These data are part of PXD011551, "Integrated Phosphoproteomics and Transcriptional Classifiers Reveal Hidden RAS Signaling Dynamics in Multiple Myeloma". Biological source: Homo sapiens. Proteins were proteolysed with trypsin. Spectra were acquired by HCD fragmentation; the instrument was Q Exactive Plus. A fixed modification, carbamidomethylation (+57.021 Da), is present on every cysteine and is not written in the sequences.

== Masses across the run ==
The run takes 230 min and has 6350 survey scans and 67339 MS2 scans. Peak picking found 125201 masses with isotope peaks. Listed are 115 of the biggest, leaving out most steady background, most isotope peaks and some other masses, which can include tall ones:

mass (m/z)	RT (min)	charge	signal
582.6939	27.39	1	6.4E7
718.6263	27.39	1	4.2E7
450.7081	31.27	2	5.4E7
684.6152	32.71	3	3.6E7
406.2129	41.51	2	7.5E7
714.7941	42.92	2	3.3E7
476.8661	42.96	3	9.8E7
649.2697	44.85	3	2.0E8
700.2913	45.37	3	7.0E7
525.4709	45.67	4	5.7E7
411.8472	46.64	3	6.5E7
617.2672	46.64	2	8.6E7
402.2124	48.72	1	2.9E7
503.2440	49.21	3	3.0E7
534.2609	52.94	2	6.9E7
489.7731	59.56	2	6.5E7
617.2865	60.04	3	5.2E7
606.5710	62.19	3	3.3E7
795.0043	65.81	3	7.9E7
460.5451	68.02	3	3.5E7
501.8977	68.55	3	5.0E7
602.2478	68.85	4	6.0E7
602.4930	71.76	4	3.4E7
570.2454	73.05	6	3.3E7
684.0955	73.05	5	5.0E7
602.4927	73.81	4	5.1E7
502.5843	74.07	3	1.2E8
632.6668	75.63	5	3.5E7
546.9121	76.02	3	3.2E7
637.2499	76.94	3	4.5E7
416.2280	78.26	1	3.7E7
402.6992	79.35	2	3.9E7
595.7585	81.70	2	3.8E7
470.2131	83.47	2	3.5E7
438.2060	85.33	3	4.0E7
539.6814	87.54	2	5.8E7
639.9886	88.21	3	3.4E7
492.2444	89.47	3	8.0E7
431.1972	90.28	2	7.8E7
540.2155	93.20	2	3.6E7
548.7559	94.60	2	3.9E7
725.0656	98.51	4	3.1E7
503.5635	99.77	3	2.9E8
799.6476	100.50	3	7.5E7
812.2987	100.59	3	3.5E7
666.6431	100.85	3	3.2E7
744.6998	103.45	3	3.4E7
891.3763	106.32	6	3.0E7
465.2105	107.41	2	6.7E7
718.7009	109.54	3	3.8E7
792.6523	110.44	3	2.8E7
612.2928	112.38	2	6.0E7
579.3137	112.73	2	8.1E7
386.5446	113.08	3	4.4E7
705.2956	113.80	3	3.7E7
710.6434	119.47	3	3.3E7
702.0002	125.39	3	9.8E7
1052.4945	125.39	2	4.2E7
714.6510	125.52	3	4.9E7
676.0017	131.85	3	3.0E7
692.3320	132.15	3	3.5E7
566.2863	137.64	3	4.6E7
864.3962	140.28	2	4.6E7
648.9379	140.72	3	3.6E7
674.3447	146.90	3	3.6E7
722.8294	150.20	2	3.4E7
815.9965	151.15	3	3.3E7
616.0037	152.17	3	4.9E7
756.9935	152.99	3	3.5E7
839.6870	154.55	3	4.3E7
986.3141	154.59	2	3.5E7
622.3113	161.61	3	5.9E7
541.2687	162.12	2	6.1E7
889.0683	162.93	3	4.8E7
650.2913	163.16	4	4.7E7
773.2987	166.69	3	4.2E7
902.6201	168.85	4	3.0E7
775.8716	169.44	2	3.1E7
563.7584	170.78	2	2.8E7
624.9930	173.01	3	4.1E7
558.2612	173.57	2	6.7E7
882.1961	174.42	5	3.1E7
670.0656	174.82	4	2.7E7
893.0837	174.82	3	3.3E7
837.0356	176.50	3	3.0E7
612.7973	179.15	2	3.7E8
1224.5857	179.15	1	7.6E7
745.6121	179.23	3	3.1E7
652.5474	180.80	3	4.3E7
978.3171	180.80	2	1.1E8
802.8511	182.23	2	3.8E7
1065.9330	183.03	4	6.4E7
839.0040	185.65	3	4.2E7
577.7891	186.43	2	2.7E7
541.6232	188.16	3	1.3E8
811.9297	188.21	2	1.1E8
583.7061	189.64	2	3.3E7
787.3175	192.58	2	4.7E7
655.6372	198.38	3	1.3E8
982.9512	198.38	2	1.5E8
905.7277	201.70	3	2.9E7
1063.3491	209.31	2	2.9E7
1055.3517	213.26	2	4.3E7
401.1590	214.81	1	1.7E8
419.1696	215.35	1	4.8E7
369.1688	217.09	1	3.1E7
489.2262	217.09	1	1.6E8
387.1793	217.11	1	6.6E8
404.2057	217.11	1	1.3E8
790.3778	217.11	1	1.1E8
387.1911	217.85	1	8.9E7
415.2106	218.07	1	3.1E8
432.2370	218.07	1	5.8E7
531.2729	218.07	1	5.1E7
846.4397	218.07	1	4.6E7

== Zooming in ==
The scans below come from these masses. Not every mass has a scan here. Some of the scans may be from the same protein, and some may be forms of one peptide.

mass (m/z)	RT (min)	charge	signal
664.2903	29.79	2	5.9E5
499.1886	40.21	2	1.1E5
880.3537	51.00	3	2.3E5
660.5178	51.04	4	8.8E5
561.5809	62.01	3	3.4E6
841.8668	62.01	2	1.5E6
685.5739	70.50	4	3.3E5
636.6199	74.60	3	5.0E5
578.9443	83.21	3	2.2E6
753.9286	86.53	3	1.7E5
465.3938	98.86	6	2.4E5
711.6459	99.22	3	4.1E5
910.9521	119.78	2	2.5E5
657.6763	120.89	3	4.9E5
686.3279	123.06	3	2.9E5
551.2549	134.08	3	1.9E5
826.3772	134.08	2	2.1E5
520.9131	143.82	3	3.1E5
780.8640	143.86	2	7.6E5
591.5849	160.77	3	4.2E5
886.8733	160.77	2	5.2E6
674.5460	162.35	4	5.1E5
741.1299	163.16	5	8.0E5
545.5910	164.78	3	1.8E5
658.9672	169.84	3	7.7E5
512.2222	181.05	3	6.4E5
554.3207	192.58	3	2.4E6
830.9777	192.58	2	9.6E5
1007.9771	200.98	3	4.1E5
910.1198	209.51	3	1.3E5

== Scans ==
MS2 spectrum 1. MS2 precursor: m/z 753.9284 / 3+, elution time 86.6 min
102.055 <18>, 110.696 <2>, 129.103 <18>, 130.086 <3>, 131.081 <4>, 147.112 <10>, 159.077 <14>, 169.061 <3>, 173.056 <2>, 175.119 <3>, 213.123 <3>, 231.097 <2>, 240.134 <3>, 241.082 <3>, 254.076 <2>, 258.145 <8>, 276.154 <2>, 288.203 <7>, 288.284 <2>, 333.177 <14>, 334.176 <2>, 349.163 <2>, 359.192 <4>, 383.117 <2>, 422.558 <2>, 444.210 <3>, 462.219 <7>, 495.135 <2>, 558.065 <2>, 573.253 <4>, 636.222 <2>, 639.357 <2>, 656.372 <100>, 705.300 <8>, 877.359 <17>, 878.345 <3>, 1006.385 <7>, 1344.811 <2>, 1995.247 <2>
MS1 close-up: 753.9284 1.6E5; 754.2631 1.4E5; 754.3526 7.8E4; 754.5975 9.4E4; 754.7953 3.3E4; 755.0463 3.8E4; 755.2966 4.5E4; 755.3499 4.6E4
Explained peaks: y1 +K at 147.11, y2 +E at 276.15, y3 +G at 333.18, y4 +E at 462.22, y6 +DQ at 705.30, y8 +GD at 877.36, y9 +E at 1006.39, b2 +TG at 159.08, b3 +V at 258.15, b4 +T at 359.19, y1-H2O at 129.10, y1-NH3 at 130.09, y4-H2O at 444.21, y5-NH3 at 573.25, b3-H2O at 240.13, a2 at 131.08, immonium E at 102.06
Likeliest peptide: TGVTS(+79.97)TSDS(+79.97)EEEGDDQEGEK (very low) or TGVTSTS(+79.97)DS(+79.97)EEEGDDQEGEK (very low) or TGVTS(+79.97)TS(+79.97)DSEEEGDDQEGEK (very low) or TGVTST(+79.97)SDS(+79.97)EEEGDDQEGEK (very low)

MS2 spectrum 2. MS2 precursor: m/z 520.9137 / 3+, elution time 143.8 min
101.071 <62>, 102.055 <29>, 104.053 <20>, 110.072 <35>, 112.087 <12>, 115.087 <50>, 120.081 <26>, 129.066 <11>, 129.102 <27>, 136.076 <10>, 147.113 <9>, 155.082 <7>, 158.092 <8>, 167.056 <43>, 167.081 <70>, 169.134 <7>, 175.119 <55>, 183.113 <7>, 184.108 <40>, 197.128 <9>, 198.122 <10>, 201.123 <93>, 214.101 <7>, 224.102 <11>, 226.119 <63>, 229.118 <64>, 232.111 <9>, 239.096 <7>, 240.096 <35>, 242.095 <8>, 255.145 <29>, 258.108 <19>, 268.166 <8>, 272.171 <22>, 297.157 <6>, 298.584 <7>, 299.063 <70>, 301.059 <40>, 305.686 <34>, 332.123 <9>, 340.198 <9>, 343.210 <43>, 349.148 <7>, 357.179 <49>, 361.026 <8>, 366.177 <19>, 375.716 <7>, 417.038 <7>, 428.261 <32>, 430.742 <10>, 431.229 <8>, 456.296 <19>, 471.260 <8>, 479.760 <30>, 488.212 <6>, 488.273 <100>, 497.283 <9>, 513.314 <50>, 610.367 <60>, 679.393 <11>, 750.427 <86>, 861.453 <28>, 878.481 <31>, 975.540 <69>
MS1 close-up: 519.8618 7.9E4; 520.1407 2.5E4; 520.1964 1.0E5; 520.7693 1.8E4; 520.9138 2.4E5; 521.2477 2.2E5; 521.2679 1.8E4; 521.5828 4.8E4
Explained peaks: y1 +R at 175.12, y2 +P at 272.17, y3 +A at 343.21, y4 +L at 456.30, y5 +G at 513.31, y6 +P at 610.37, y6++ at 305.69, b2 +VE at 229.12, b3 +Q at 357.18, b4 +M at 488.21, y1-NH3 at 158.09, y2-NH3 at 255.15, y7-H3PO4 at 679.39, y7-H3PO4++ at 340.20, y8-H3PO4 at 750.43, y8-H3PO4++ at 375.72, y9-H3PO4 at 878.48, y10-H3PO4 at 975.54, y10-H3PO4++ at 488.27, a2 at 201.12, int(PG) at 155.08, int(PQ-CO) at 198.12, int(PQ) at 226.12, int(EQ-H2O) at 240.10, int(EQ) at 258.11, int(PGL) at 268.17, int(PQA) at 297.16, immonium Q at 101.07, immonium E at 102.06, immonium M at 104.05, immonium R-NH3 at 112.09
Likeliest peptide: VEQMPQAS(+79.97)PGLAPR (high)

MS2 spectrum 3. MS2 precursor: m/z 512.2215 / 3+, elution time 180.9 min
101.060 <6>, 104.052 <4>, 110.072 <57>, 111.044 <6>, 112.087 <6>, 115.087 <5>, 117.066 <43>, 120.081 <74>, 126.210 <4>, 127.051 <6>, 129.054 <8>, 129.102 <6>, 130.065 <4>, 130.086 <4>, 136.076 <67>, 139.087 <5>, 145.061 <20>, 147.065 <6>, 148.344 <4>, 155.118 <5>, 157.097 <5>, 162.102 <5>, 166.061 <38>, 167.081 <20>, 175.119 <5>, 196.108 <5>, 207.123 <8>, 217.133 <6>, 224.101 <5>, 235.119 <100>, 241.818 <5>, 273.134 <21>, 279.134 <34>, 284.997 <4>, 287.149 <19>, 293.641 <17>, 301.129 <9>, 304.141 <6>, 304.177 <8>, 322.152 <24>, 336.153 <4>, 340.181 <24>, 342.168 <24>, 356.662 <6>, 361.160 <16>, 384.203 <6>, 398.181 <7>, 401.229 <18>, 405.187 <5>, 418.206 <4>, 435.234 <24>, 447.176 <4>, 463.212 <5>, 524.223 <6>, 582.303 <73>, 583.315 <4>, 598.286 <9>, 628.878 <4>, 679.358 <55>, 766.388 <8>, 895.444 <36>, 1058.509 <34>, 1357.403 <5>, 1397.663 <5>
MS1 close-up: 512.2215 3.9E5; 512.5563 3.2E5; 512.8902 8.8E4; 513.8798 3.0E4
Explained peaks: y2 +PY at 279.13, y3 +R at 435.23, y4 +F at 582.30, y5 +P at 679.36, y5++ at 340.18, b2 +GS at 145.06, y3-NH3 at 418.21, y7-H3PO4 at 895.44, y8-H3PO4 at 1058.51, y9-H3PO4++ at 598.29, b2-H2O at 127.05, b3-H2O at 224.10, b4-H2O at 361.16, b5-H2O at 524.22, b6-H2O++ at 336.15, a2 at 117.07, int(PH-CO) at 207.12, int(PH) at 235.12, int(HY-CO) at 273.13, int(HY) at 301.13, int(SPH-H2O) at 304.14, int(FR) at 304.18, int(SPH) at 322.15, int(PHY) at 398.18, int(PFR) at 401.23, immonium H at 110.07, immonium R-NH3 at 112.09, immonium F at 120.08, immonium Y at 136.08
Likeliest peptide: GSPHYFS(+79.97)PFRPY (fairly high)

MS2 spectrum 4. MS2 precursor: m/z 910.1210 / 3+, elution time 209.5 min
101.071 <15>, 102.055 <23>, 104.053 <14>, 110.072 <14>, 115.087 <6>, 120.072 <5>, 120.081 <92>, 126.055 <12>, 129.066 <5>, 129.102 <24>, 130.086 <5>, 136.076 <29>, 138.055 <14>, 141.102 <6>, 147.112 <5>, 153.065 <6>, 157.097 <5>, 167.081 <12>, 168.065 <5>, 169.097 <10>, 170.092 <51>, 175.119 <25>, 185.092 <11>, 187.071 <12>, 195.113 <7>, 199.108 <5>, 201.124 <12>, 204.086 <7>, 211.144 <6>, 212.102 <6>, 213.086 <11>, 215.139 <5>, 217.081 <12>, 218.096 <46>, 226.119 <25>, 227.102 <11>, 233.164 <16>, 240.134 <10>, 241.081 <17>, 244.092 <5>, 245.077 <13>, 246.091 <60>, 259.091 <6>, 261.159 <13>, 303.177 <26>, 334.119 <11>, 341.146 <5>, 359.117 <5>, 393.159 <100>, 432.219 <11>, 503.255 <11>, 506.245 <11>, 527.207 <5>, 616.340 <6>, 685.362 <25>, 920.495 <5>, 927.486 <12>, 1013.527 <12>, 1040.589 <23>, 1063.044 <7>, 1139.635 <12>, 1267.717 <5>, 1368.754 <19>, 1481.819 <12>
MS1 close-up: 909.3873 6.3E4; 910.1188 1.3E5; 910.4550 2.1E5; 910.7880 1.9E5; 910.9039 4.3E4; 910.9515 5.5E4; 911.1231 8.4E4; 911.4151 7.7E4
Explained peaks: y1 +R at 175.12, y2 +Q at 303.18, y3 +E at 432.22, y4 +A at 503.26, y5 +L at 616.34, b2 +NM at 246.09, b3 +F at 393.16, b4 +L at 506.25, y6-H3PO4 at 685.36, y9-H3PO4 at 1040.59, y11-H3PO4 at 1267.72, y12-H3PO4 at 1368.75, y17-H3PO4++ at 920.50, y19-H3PO4++ at 1013.53, a2 at 218.10, int(VG-CO) at 129.10, int(VG) at 157.10, int(GE) at 187.07, int(IT) at 215.14, int(FL-CO) at 233.16, int(GEG) at 244.09, int(FL) at 261.16, int(GEGD) at 359.12, immonium Q at 101.07, immonium E at 102.06, immonium M at 104.05, immonium F at 120.08
Likeliest peptide: NMFLVGEGDSVITQVLNKS(+79.97)LAEQR (high)

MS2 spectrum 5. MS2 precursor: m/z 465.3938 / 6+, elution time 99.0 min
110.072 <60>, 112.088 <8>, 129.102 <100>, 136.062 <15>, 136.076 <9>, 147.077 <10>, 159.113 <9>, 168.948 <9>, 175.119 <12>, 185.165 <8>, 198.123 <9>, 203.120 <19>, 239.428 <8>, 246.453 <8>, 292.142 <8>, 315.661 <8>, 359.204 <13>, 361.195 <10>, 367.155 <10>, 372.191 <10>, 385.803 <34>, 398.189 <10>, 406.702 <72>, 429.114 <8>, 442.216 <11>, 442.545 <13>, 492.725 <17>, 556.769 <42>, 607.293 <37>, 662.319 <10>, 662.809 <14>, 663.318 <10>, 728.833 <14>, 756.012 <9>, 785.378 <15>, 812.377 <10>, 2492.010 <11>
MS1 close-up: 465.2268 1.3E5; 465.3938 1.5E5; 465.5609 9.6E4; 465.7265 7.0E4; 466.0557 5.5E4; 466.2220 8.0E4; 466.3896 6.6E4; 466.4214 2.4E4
Explained peaks: y1 +R at 175.12, y3 +PS at 359.20, y6++ +HCR at 406.70, y8++ +GD at 492.73, y9++ +K at 556.77, y10++ +T at 607.29, y12++ +DQ at 728.83, y13++ +L at 785.38, y6-NH3++ at 398.19, y11-H2O++ at 662.32, y11-NH3++ at 662.81, immonium H at 110.07, immonium R-NH3 at 112.09
Likeliest peptide: ISSKS(+79.97)PGHMVILDQTKGDHCRPSR at M+1 (low) or IS(+79.97)SKSPGHMVILDQTKGDHCRPSR at M+1 (very low) or ISS(+79.97)KSPGHMVILDQTKGDHCRPSR at M+1 (very low)

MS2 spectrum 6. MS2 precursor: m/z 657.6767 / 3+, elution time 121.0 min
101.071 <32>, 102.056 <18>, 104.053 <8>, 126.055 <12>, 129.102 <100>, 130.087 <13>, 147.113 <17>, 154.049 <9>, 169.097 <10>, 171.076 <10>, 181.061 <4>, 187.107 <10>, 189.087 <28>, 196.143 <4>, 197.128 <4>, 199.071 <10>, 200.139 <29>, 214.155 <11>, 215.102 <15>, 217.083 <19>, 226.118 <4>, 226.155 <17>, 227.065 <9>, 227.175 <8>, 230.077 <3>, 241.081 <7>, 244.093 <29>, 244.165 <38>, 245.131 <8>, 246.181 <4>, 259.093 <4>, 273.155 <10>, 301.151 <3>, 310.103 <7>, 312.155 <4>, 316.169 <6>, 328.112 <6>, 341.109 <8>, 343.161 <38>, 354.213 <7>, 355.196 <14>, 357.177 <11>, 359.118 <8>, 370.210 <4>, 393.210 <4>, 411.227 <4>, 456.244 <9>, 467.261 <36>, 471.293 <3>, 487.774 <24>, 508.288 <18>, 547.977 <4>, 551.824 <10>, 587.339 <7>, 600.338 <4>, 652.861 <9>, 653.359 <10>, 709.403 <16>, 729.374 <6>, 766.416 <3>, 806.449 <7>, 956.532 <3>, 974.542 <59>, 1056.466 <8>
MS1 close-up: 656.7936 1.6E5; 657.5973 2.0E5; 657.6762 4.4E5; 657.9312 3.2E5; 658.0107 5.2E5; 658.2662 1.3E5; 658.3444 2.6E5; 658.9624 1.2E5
Explained peaks: -
Likeliest peptide: unassigned

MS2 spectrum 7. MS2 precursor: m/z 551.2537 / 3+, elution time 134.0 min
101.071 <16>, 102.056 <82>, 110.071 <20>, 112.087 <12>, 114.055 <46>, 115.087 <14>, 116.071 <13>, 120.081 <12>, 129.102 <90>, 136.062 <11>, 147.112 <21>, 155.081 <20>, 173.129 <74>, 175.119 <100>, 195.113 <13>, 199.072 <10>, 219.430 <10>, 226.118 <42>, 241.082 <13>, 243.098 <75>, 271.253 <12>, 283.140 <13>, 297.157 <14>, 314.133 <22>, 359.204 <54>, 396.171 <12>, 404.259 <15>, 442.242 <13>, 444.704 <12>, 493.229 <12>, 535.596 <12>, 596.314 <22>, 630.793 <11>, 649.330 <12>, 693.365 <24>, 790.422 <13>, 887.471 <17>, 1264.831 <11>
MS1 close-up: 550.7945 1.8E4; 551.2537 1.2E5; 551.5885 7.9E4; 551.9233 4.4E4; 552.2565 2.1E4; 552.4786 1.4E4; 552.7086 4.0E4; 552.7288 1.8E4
Explained peaks: y1 +R at 175.12, y3 +PS at 359.20, y8++ at 444.70, y9++ +P at 493.23, b1 +(+42.01)-A at 114.06, b2 +E at 243.10, b3 +A at 314.13, y4-H3PO4 at 442.24, y6-H3PO4 at 596.31, y7-H3PO4 at 693.37, y8-H3PO4 at 790.42, y9-H3PO4 at 887.47, int(GP) at 155.08, int(PP) at 195.11, int(PQ) at 226.12, int(GPQ) at 283.14, int(PQA) at 297.16, immonium Q at 101.07, immonium E at 102.06, immonium R-NH3 at 112.09
Likeliest peptide: (+42.01)-AEAGPQAPPPPGT(+79.97)PSR (high)

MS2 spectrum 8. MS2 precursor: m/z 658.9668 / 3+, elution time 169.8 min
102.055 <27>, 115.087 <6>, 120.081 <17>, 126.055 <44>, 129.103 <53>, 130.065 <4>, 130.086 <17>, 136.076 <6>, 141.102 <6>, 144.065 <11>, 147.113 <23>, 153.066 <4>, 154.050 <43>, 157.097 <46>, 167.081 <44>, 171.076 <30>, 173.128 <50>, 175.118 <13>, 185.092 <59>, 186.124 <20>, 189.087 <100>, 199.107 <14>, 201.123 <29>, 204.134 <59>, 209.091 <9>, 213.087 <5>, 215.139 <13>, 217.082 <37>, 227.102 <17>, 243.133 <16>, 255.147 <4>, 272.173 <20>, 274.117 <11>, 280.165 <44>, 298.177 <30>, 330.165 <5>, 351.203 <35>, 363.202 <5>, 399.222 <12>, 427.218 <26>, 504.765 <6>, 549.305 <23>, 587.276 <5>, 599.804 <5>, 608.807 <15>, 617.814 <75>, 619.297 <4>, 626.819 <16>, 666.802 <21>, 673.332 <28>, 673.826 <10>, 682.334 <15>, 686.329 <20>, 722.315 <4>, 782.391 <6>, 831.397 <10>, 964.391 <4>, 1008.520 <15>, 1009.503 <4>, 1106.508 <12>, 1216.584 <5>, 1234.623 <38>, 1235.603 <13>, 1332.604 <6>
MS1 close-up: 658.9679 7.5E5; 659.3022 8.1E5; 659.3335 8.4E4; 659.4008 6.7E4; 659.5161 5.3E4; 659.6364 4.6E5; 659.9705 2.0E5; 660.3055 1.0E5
Explained peaks: y1 +K at 147.11, y2 +G at 204.13, y3 +F at 351.20, y5 +PT at 549.31, y9 at 1106.51, y11 +PE at 1332.60, y11++ at 666.80, b2 +SE at 217.08, y1-H2O at 129.10, y1-NH3 at 130.09, y2-H2O at 186.12, y9-H3PO4 at 1008.52, y9-H3PO4++ at 504.77, y11-H3PO4 at 1234.62, y11-H3PO4++ at 617.81, y12-H3PO4++ at 682.33, y12-H2O++ at 722.32, y14-H3PO4++ at 782.39, a2 at 189.09, int(PSL-H2O) at 280.17, int(PSL) at 298.18, int(SLE) at 330.17, int(EPSL) at 427.22, immonium E at 102.06, immonium F at 120.08
Likeliest peptide: SEPSLEPESFRS(+79.97)PTFGK (fairly high) or SEPSLEPES(+79.97)FRSPTFGK (very low)

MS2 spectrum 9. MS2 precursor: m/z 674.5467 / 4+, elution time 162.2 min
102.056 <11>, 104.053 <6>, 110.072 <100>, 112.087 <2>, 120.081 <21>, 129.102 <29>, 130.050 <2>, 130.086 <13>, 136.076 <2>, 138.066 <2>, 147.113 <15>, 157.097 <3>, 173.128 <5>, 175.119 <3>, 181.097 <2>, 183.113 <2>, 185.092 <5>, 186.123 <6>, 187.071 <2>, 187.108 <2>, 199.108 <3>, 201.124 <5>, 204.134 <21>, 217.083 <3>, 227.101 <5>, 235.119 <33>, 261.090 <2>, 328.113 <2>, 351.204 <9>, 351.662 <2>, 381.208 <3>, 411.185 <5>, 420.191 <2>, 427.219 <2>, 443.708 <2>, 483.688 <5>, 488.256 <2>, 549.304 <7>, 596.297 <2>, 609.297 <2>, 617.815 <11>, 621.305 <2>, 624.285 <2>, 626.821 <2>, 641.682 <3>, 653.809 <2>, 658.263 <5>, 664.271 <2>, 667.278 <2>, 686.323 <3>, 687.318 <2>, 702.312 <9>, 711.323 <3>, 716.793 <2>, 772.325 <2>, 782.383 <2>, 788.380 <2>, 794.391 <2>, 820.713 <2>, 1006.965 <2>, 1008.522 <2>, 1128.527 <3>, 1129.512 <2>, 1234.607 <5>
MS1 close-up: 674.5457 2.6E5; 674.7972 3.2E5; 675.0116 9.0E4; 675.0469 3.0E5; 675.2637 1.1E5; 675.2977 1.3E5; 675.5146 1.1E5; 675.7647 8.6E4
Explained peaks: y1 +K at 147.11, y2 +G at 204.13, y3 +F at 351.20, y5 +PT at 549.30, b2 +HP at 235.12, y1-H2O at 129.10, y1-NH3 at 130.09, y2-H2O at 186.12, y2-NH3 at 187.11, y9-H3PO4 at 1008.52, y11-H3PO4++ at 617.82, b5-NH3 at 624.29, b7-H3PO4++ at 420.19, int(PS-CO) at 157.10, int(SL-CO) at 173.13, int(PT-H2O) at 181.10, int(SL-H2O) at 183.11, int(PS) at 185.09, int(PT) at 199.11, int(SL) at 201.12, int(ES) at 217.08, int(EP) at 227.10, int(EPSL) at 427.22, immonium E at 102.06, immonium H at 110.07, immonium R-NH3 at 112.09, immonium F at 120.08, immonium Y at 136.08
Likeliest peptide: HPSYRS(+79.97)EPSLEPESFRS(+79.97)PTFGK (very low) or HPS(+79.97)YRSEPSLEPESFRS(+79.97)PTFGK (very low) or HPSYRS(+79.97)EPSLEPES(+79.97)FRSPTFGK (very low) or HPSYRSEPS(+79.97)LEPESFRS(+79.97)PTFGK (very low)

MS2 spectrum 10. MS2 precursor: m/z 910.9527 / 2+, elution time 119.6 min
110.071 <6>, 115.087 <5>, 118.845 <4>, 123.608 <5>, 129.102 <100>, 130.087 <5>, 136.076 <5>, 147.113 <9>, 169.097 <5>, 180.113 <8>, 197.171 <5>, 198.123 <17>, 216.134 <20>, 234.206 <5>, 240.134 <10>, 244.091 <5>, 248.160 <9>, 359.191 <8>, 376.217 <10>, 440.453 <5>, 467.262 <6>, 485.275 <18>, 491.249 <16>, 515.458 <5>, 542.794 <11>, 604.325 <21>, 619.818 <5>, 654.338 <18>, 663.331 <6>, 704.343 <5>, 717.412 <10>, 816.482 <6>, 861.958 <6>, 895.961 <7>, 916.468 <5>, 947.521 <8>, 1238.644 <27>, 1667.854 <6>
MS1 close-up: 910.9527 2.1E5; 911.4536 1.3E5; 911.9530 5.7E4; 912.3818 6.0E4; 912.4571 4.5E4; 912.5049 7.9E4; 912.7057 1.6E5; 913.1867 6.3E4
Explained peaks: y1 +K at 147.11, y2 +T at 248.16, y3 +Q at 376.22, y4 +D at 491.25, y5 +L at 604.33, y6 +I at 717.41, y7 +V at 816.48, y8 +M at 947.52, y9++ +H at 542.79, y11 +PG at 1238.64, y1-H2O at 129.10, y1-NH3 at 130.09, y3-NH3 at 359.19, y12-H3PO4++ at 654.34, b5-H3PO4 at 485.28, parent-H3PO4++ at 861.96, int(SK-H2O) at 198.12, int(SK) at 216.13, int(DQ) at 244.09, immonium H at 110.07
Likeliest peptide: ISSKS(+79.97)PGHMVILDQTK (high)

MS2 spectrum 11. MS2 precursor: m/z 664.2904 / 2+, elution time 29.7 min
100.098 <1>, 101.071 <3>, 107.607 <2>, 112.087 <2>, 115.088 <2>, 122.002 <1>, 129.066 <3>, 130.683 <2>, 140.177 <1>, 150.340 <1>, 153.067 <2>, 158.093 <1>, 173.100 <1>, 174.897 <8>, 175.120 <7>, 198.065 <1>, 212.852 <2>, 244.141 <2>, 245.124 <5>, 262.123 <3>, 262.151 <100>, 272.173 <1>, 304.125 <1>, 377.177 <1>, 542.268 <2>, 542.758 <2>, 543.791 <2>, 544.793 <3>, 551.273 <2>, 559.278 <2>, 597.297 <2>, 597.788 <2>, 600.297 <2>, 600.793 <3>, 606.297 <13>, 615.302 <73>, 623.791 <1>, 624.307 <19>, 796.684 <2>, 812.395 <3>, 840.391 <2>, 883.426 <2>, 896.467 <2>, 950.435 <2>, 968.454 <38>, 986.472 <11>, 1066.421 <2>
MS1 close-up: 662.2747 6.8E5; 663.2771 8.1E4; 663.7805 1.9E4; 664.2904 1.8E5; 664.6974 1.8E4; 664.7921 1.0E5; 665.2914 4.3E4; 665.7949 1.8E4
Explained peaks: y1 +R at 175.12, y2 +S at 262.15, y3 +D at 377.18, b2 +GA at 129.07, b12 at 1066.42, y1-NH3 at 158.09, y2-H2O at 244.14, y2-NH3 at 245.12, y5-H3PO4 at 559.28, y12-H3PO4++ at 551.27, b12-H3PO4 at 968.45, a2 at 101.07, parent-H3PO4++ at 615.30, immonium R-NH3 at 112.09
Likeliest peptide: GASGGAGGRS(+79.97)LDSR (medium) or GAS(+79.97)GGAGGRSLDSR (very low)

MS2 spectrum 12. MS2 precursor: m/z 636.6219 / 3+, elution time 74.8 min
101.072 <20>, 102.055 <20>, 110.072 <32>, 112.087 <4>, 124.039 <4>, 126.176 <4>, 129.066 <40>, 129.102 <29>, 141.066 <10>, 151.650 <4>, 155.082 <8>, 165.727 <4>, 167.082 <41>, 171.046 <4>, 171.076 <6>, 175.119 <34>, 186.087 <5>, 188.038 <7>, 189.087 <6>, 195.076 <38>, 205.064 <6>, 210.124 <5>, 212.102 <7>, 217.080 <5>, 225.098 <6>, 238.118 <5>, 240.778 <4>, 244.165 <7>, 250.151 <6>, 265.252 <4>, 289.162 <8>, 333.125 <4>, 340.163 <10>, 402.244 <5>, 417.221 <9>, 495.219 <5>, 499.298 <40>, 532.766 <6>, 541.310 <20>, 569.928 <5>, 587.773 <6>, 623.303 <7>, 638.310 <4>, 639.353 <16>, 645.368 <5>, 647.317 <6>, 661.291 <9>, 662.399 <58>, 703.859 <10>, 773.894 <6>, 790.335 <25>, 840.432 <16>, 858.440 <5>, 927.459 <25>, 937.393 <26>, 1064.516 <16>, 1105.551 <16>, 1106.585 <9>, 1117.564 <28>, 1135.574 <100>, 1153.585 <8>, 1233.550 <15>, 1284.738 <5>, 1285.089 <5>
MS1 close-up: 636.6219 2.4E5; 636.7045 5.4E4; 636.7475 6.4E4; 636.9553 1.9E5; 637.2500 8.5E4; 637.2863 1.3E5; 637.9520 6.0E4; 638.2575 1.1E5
Explained peaks: y1 +R at 175.12, y2 +N at 289.16, y3 +I at 402.24, y4 +P at 499.30, y4++ at 250.15, b2 +AG at 129.07, y6-H3PO4 at 639.35, y8-H3PO4 at 840.43, y9-H3PO4 at 927.46, y10-H3PO4 at 1064.52, y10-H3PO4++ at 532.77, y12-H3PO4++ at 647.32, y13-H3PO4++ at 703.86, b5-CH4SO at 340.16, a2 at 101.07, int(GAG) at 186.09, int(GAGM(+15.99)) at 333.13, immonium H at 110.07, immonium R-NH3 at 112.09
Likeliest peptide: AGAGM(+15.99)ITQHSSNAS(+79.97)PINR (fairly high)

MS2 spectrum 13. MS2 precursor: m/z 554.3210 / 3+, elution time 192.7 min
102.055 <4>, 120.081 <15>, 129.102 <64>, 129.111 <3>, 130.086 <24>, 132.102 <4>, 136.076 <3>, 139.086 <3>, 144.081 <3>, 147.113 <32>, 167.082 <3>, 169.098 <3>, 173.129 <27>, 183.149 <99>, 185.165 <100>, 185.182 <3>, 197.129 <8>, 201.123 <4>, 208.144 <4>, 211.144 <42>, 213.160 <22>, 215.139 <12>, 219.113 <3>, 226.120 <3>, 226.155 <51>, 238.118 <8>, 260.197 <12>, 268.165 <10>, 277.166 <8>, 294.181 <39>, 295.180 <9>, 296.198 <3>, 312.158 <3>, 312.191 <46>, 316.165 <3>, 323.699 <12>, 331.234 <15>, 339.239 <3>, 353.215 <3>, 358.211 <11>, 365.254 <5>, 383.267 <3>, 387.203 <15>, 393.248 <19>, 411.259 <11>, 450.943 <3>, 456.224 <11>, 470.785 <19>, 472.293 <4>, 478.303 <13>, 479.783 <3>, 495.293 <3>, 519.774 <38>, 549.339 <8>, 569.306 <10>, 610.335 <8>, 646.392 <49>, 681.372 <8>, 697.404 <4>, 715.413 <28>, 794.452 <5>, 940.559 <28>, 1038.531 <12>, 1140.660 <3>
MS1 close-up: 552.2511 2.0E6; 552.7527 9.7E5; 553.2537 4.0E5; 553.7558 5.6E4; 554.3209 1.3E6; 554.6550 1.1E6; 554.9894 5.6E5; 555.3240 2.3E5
Explained peaks: y1 +K at 147.11, y2 +L at 260.20, y3 +A at 331.23, y4 +F at 478.30, y5 +A at 549.34, y6 +P at 646.39, y6++ at 323.70, y9 +PKS(+79.97) at 1038.53, y9++ at 519.77, y10++ +V at 569.31, b2 +VL at 213.16, y1-H2O at 129.10, y1-NH3 at 130.09, y7-H3PO4 at 715.41, y7-H3PO4++ at 358.21, y9-H3PO4 at 940.56, y9-H3PO4++ at 470.79, a2 at 185.17, int(PA) at 169.10, int(TV-CO) at 173.13, int(LP-CO) at 183.15, int(VP) at 197.13, int(TV) at 201.12, int(LP) at 211.14, int(IT) at 215.14, int(AF) at 219.11, int(PK) at 226.16, int(PIT-H2O) at 294.18, int(PIT) at 312.19, int(PAF) at 316.17, int(PAFA) at 387.20, int(PITV) at 411.26, immonium F at 120.08
Likeliest peptide: VLPITVPKS(+79.97)PAFALK (high)

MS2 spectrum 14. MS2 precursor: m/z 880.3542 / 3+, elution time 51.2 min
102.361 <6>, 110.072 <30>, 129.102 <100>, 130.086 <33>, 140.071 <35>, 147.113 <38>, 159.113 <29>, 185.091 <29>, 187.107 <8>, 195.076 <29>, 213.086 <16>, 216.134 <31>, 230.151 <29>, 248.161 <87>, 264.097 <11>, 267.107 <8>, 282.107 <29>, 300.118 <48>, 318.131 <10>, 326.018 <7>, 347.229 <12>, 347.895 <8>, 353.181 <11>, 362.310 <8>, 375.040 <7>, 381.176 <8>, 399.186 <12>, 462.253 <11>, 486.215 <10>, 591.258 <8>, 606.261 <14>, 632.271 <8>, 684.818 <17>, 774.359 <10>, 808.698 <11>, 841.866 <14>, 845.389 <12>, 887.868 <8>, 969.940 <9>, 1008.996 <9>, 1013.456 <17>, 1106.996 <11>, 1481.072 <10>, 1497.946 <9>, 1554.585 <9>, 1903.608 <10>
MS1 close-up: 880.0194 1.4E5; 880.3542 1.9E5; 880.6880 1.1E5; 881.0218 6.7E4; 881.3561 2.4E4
Explained peaks: y1 +K at 147.11, y2 +T at 248.16, y3 +V at 347.23, y4 +D at 462.25, y6++ +NE at 353.18, b3 +ETS at 318.13, y1-H2O at 129.10, y1-NH3 at 130.09, y2-H2O at 230.15, y7-H3PO4 at 774.36, y8-H3PO4 at 845.39, y12-H3PO4++ at 684.82, b2-H2O at 213.09, b3-H2O at 300.12, b4-H2O at 399.19, b5-H3PO4 at 486.22, b11-H3PO4++ at 606.26, int(SV-CO) at 159.11, int(SV) at 187.11, int(HE) at 267.11, immonium H at 110.07
Likeliest peptide: ETSVS(+79.97)KEDTDHEEKAS(+79.97)NEDVTK at M+1 (low) or ETSVSKEDT(+79.97)DHEEKAS(+79.97)NEDVTK at M+1 (very low) or ETS(+79.97)VSKEDTDHEEKAS(+79.97)NEDVTK at M+1 (very low)

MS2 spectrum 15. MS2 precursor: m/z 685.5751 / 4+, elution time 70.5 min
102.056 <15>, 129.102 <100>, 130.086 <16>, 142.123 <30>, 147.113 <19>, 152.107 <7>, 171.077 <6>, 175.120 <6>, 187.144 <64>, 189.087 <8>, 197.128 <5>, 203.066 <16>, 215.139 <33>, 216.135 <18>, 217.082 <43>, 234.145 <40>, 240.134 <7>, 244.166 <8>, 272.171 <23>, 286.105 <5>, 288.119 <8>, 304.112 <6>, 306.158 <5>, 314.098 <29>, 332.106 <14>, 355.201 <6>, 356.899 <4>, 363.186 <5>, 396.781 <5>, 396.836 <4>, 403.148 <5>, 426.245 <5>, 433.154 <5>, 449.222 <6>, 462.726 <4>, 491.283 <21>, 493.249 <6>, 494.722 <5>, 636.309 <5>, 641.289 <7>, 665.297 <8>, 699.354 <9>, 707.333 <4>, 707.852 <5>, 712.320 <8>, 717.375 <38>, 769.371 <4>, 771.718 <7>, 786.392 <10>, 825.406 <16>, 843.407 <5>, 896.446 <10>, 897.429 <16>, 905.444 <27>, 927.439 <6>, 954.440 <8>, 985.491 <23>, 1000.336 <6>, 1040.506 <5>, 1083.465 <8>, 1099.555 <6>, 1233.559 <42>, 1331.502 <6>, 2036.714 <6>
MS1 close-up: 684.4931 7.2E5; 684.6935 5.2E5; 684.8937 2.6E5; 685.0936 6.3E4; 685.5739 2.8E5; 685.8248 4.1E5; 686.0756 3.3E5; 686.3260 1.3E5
Explained peaks: y1 +K at 147.11, y2 +S at 234.15, y3 +E at 363.19, y4 +K at 491.28, y6 +PE at 717.38, y9 +AQS(+79.97) at 1083.47, y17++ at 954.44, b2 +IT at 215.14, y1-H2O at 129.10, y1-NH3 at 130.09, y2-H2O at 216.14, y7-H3PO4 at 786.39, y9-H3PO4 at 985.49, y9-H3PO4++ at 493.25, y17-H3PO4++ at 905.44, b2-H2O at 197.13, a2 at 187.14, int(TDS-H2O) at 286.11, int(SEA) at 288.12, int(TDS) at 304.11, int(DSE-H2O) at 314.10, int(DSE) at 332.11, int(DSEA) at 403.15, int(TDSE) at 433.15, int(PKDGQD) at 641.29, immonium E at 102.06
Likeliest peptide: ITDSEASKPKDGQDAIAQS(+79.97)PEKESK (fairly high)

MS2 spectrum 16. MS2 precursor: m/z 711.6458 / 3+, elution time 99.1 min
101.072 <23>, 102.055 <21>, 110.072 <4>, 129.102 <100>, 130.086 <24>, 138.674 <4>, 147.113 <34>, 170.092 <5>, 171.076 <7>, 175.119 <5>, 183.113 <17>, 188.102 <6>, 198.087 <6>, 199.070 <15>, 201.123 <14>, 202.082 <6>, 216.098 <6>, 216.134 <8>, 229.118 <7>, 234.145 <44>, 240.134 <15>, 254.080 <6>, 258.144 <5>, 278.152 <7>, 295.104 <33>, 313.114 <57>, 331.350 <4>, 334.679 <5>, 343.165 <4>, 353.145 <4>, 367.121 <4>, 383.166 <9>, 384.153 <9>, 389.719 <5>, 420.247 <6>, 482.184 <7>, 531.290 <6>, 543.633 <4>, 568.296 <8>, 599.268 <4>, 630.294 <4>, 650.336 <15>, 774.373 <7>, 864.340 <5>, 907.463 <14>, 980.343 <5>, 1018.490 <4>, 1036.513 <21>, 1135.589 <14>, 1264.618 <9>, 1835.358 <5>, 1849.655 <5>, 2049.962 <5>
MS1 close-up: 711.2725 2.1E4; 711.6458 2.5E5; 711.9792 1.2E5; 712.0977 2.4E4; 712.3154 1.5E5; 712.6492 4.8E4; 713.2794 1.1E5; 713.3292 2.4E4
Explained peaks: y1 +K at 147.11, y2 +S at 234.15, y4 +SV at 420.25, y6 +ET at 650.34, y7++ +K at 389.72, y9 +EE at 1036.51, y10 +V at 1135.59, y10++ at 568.30, y11 +E at 1264.62, b2 +QS at 216.10, y1-H2O at 129.10, y1-NH3 at 130.09, y2-H2O at 216.13, y14-H3PO4++ at 774.37, b2-H2O at 198.09, b2-NH3 at 199.07, b3-NH3 at 313.11, b4-H2O at 383.17, b4-NH3 at 384.15, b9-H2O at 980.34, a1 at 101.07, a2 at 188.10, int(VE-CO) at 201.12, int(SN) at 202.08, int(VE) at 229.12, int(EK-H2O) at 240.13, int(EK) at 258.14, immonium E at 102.06
Likeliest peptide: QSNASS(+79.97)DVEVEEKETSVSK (fairly high) or QSNAS(+79.97)SDVEVEEKETSVSK (very low)

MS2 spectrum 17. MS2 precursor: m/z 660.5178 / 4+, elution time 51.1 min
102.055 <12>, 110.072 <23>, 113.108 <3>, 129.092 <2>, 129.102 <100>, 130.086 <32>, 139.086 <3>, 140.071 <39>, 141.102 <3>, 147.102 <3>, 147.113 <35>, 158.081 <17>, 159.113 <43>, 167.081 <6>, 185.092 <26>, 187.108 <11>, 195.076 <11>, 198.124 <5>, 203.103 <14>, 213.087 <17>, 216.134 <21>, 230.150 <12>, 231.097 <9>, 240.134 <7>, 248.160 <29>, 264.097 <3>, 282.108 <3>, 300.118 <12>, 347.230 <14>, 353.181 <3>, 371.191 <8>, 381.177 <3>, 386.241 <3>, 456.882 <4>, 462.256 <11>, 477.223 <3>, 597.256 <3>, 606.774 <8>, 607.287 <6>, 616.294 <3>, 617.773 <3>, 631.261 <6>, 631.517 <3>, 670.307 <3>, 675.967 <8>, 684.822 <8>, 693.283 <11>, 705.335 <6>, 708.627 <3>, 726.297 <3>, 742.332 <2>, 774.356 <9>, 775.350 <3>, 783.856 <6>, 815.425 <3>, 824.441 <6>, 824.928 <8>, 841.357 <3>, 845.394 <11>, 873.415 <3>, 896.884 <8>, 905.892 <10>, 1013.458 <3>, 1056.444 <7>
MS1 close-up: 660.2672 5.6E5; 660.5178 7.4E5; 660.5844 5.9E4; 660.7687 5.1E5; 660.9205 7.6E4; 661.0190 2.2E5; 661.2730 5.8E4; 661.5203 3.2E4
Explained peaks: y1 +K at 147.11, y2 +T at 248.16, y3 +V at 347.23, y4 +D at 462.26, y6 +NE at 705.34, b2 +ET at 231.10, y1-H2O at 129.10, y1-NH3 at 130.09, y2-H2O at 230.15, y7-H3PO4 at 774.36, y8-H3PO4 at 845.39, y11-H3PO4++ at 616.29, y12-H3PO4++ at 684.82, y13-H3PO4++ at 742.33, b2-H2O at 213.09, b3-H2O at 300.12, a1 at 102.06, a2 at 203.10, immonium H at 110.07
Likeliest peptide: ETSVS(+79.97)KEDTDHEEKAS(+79.97)NEDVTK at M+1 (low) or ETS(+79.97)VSKEDTDHEEKAS(+79.97)NEDVTK at M+1 (low) or ETSVSKEDT(+79.97)DHEEKAS(+79.97)NEDVTK at M+1 (very low)

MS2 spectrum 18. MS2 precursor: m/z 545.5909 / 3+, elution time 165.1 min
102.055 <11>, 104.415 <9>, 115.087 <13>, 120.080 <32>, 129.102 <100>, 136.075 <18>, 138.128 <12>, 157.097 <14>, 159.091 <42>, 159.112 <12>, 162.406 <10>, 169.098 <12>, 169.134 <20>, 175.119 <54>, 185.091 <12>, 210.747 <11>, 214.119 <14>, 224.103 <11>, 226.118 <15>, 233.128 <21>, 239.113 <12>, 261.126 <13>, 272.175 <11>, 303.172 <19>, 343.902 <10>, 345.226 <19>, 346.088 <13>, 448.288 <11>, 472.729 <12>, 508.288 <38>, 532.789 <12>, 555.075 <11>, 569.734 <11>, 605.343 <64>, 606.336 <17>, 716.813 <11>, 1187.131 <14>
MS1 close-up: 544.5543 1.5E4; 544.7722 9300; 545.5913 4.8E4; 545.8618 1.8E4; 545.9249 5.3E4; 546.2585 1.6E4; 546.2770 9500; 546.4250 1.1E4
Explained peaks: y1 +R at 175.12, y3 +LG at 345.23, y4 +Y at 508.29, y5 +P at 605.34, y5++ at 303.17, b2 +GV at 157.10, b3 +G at 214.12, a2 at 129.10, int(AP) at 169.10, int(PY-CO) at 233.13, int(PY) at 261.13, immonium E at 102.06, immonium Y at 136.08
Likeliest peptide: GVGS(+79.97)PEPGPTAPYLGR (medium) or GVGSPEPGPT(+79.97)APYLGR (very low)

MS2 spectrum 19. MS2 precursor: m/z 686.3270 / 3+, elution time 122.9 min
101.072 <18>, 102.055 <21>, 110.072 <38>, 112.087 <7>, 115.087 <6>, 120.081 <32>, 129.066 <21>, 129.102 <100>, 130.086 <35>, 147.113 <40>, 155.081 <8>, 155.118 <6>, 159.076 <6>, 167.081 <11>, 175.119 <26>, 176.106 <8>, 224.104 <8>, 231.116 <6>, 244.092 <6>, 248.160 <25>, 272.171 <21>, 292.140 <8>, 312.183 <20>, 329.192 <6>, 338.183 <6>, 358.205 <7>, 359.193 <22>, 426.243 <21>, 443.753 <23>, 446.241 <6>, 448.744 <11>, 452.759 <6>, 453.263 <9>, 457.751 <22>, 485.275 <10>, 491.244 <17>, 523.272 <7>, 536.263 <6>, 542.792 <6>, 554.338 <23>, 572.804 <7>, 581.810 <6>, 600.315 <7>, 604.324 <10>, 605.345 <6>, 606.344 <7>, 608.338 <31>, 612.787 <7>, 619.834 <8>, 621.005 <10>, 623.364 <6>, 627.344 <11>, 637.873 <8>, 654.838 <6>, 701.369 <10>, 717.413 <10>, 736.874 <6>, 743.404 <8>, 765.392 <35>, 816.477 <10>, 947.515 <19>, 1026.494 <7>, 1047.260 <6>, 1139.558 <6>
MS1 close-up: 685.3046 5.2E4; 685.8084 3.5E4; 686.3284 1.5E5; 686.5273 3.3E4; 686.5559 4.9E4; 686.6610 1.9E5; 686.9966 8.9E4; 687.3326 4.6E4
Relative to scan 10, the neutral mass is about 236.07 Da heavier. Shared peaks include scan 10's y1, y2, y4, y5, y6, y7, y8 and y9++.
Explained peaks: y1 +K at 147.11, y2 +T at 248.16, y4 +DQ at 491.24, y5 +L at 604.32, y6 +I at 717.41, y7 +V at 816.48, y8 +M at 947.52, y9++ +H at 542.79, y11++ +PG at 619.83, y1-H2O at 129.10, y1-NH3 at 130.09, y3-H2O at 358.21, y3-NH3 at 359.19, b4-H3PO4 at 426.24, b5-H3PO4 at 554.34, int(PGH) at 292.14, immonium Q at 101.07, immonium H at 110.07, immonium R-NH3 at 112.09
Likeliest peptide: RISS(+79.97)KS(+79.97)PGHMVILDQTK (low) or RIS(+79.97)SKS(+79.97)PGHMVILDQTK (very low)

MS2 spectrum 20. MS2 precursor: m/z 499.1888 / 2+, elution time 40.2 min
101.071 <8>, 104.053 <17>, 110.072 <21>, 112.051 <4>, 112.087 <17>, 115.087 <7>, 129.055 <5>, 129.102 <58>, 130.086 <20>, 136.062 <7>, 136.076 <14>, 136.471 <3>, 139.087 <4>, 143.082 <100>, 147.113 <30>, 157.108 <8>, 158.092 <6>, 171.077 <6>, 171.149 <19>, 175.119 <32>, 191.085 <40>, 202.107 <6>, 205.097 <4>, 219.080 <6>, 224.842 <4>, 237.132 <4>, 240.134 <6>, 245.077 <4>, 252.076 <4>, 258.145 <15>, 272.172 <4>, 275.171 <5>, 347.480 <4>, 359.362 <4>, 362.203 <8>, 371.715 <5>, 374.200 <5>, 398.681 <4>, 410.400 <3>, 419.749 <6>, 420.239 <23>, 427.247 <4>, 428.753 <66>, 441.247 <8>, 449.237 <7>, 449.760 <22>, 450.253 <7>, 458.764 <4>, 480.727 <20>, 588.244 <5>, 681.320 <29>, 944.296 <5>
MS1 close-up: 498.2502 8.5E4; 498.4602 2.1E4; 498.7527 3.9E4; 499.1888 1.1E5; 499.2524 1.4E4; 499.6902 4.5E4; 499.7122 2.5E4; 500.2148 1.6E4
Explained peaks: y1 +K at 147.11, y2 +Q at 275.17, y3 +S at 362.20, y4 +S at 449.24, b2 +SM at 219.08, y1-H2O at 129.10, y1-NH3 at 130.09, y2-NH3 at 258.15, y6-H3PO4 at 681.32, a2 at 191.09, immonium Q at 101.07, immonium M at 104.05, immonium Y at 136.08
Likeliest peptide: SMS(+79.97)YSSQK (high)

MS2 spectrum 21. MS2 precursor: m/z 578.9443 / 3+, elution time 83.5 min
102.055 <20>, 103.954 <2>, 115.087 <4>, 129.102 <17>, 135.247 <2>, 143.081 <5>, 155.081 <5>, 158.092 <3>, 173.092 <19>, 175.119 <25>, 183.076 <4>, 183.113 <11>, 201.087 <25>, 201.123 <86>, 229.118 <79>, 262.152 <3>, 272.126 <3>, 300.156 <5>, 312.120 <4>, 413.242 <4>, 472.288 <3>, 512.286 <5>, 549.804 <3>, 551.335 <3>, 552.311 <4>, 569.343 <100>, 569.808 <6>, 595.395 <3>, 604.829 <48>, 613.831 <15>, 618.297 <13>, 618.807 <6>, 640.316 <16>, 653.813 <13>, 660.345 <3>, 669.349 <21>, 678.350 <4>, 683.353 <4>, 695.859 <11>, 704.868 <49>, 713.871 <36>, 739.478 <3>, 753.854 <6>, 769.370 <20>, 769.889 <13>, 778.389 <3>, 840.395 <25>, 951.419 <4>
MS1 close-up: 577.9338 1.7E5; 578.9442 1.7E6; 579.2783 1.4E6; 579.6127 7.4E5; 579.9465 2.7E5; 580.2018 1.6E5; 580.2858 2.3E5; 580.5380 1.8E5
Explained peaks: y1 +R at 175.12, y2 +S at 262.15, y4 +PL at 472.29, y5 +P at 569.34, y12++ at 618.30, y13++ +A at 653.81, y15++ +AE at 753.85, b2 +VE at 229.12, b3 +A at 300.16, y1-NH3 at 158.09, y5-H2O at 551.34, y5-NH3 at 552.31, y10-H3PO4++ at 512.29, y13-H3PO4++ at 604.83, y14-H3PO4++ at 669.35, y15-H3PO4++ at 704.87, a2 at 201.12, int(EA-CO) at 173.09, int(EA-H2O) at 183.08, int(EA) at 201.09, int(AEA) at 272.13, immonium E at 102.06
Likeliest peptide: VEAEAGGSGART(+79.97)PPLSR (medium) or VEAEAGGS(+79.97)GARTPPLSR (very low)

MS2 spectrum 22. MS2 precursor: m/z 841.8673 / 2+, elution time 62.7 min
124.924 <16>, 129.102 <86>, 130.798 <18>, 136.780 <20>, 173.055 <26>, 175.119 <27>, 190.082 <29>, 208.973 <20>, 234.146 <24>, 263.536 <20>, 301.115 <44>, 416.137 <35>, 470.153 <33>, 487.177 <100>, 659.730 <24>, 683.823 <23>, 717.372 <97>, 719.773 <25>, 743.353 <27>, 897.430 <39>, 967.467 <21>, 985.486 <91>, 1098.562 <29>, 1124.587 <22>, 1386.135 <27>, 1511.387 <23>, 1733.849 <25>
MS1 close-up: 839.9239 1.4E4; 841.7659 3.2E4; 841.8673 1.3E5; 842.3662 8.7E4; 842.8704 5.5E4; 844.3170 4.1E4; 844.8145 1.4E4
Explained peaks: y2 +SK at 234.15, y6 at 717.37, b2 +DG at 173.06, b3 +Q at 301.12, b4 +D at 416.14, b5 +A at 487.18, y1-H2O at 129.10, y9-H3PO4 at 985.49, y10-H3PO4 at 1098.56, b5-NH3 at 470.15
Likeliest peptide: DGQDAIAQS(+79.97)PEKESK (high)

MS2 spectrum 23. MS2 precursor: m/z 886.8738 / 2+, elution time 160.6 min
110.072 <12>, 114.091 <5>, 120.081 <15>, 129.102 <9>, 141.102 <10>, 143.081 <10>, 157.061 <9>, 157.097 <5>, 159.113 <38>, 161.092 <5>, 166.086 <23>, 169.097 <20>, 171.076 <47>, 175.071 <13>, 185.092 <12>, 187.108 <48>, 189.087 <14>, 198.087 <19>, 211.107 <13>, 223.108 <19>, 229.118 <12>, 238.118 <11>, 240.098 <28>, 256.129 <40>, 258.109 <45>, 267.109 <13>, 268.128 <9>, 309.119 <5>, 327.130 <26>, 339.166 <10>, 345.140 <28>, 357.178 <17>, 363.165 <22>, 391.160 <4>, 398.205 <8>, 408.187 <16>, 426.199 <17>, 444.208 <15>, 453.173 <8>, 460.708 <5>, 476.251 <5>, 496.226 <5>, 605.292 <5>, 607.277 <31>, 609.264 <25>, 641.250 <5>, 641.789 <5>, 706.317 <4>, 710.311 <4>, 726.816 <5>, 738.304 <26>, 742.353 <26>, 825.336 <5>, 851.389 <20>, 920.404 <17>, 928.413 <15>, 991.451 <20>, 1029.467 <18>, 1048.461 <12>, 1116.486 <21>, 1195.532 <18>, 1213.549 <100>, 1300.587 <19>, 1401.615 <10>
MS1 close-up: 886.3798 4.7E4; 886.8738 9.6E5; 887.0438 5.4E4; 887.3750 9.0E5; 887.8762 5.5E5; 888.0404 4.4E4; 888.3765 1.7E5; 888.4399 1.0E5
Explained peaks: y1 +F at 166.09, y2 +G at 223.11, b2 +VS at 187.11, y4-H3PO4 at 363.17, y5-H3PO4 at 476.25, y6-H3PO4 at 605.29, y7-H3PO4 at 742.35, y9-H3PO4 at 928.41, y10-H3PO4 at 1029.47, y11-H3PO4 at 1116.49, y12-H3PO4 at 1213.55, y12-H3PO4++ at 607.28, y13-H3PO4 at 1300.59, y14-H3PO4 at 1401.62, b2-H2O at 169.10, b3-H2O at 256.13, b4-H2O at 357.18, b5-H2O at 444.21, a2 at 159.11, int(SS-H2O) at 157.06, int(SP-CO) at 157.10, int(ST-CO) at 161.09, int(ST-H2O) at 171.08, int(SS) at 175.07, int(SP) at 185.09, int(ST) at 189.09, int(EH) at 267.11, int(GEHE) at 453.17, int(PSTGEH) at 609.26, immonium H at 110.07, immonium F at 120.08
Likeliest peptide: VSSTSPSTGEHELS(+79.97)AGF (high)

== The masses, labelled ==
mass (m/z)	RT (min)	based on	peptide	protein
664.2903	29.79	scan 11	GASGGAGGRS(+79.97)LDSR (site uncertain)	TSC22D4
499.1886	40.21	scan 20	SMS(+79.97)YSSQK	ZDHHC5
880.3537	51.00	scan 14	ETSVS(+79.97)KEDTDHEEKAS(+79.97)NEDVTK at M+1 (site uncertain)	PSIP1
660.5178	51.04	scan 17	ETSVS(+79.97)KEDTDHEEKAS(+79.97)NEDVTK at M+1 (site uncertain)	PSIP1
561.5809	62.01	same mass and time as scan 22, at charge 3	DGQDAIAQS(+79.97)PEKESK	SLTM
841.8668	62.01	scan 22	DGQDAIAQS(+79.97)PEKESK	SLTM
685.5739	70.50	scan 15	ITDSEASKPKDGQDAIAQS(+79.97)PEKESK	SLTM
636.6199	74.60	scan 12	AGAGM(+15.99)ITQHSSNAS(+79.97)PINR	SLTM
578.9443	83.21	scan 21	VEAEAGGSGART(+79.97)PPLSR (site uncertain)	TSC22D4
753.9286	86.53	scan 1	TGVTS(+79.97)TSDS(+79.97)EEEGDDQEGEK (only a guess)	PSIP1, if the peptide is right
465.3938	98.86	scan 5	ISSKS(+79.97)PGHMVILDQTKGDHCRPSR at M+1 (site uncertain)	SLTM
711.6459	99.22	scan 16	QSNASS(+79.97)DVEVEEKETSVSK (site uncertain)	PSIP1
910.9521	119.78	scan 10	ISSKS(+79.97)PGHMVILDQTK	SLTM
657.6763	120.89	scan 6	unassigned	-
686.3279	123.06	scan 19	RISS(+79.97)KS(+79.97)PGHMVILDQTK (site uncertain)	SLTM
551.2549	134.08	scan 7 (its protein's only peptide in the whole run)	(+42.01)-AEAGPQAPPPPGT(+79.97)PSR	E2F4 (rests on one peptide)
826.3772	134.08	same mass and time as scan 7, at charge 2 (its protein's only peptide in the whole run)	(+42.01)-AEAGPQAPPPPGT(+79.97)PSR	E2F4 (rests on one peptide)
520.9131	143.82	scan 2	VEQMPQAS(+79.97)PGLAPR	MICALL1
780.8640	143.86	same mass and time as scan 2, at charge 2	VEQMPQAS(+79.97)PGLAPR	MICALL1
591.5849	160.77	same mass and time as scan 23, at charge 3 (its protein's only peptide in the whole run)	VSSTSPSTGEHELS(+79.97)AGF	CCR1 (rests on one peptide)
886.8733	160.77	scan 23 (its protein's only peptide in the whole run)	VSSTSPSTGEHELS(+79.97)AGF	CCR1 (rests on one peptide)
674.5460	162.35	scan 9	HPSYRS(+79.97)EPSLEPESFRS(+79.97)PTFGK (only a guess)	ZDHHC5, if the peptide is right
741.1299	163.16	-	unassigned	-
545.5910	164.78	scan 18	GVGS(+79.97)PEPGPTAPYLGR (site uncertain)	ZDHHC5
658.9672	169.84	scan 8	SEPSLEPESFRS(+79.97)PTFGK (site uncertain)	ZDHHC5
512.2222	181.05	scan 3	GSPHYFS(+79.97)PFRPY	SRSF9
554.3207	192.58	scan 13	VLPITVPKS(+79.97)PAFALK	TPX2
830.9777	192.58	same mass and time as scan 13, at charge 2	VLPITVPKS(+79.97)PAFALK	TPX2
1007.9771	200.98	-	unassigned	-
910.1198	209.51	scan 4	NMFLVGEGDSVITQVLNKS(+79.97)LAEQR	PSIP1

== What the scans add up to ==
- Scans 4, 14, 16 and 17: 3 peptides of PC4 and SFRS1-interacting protein (PSIP1, O75475). These scans cover residues 101-135 and 425-448 of its 530 residues. Scan 1 may belong here too.
- Scans 5, 10, 12, 15, 19 and 22: 6 peptides of SAFB-like transcription modulator (SLTM, Q9NWH9). These scans cover residues 271-295, 548-572 and 989-1006 of its 1034 residues.
- Scans 8, 18 and 20: 3 peptides of Palmitoyltransferase ZDHHC5 (ZDHHC5, Q9C0B5). These scans cover residues 398-414 and 618-641 of its 715 residues. Scan 9 may belong here too.
- Scans 11 and 21: 2 peptides of TSC22 domain family protein 4 (TSC22D4, Q9Y3Q8). These scans cover residues 114-127 and 218-234 of its 395 residues.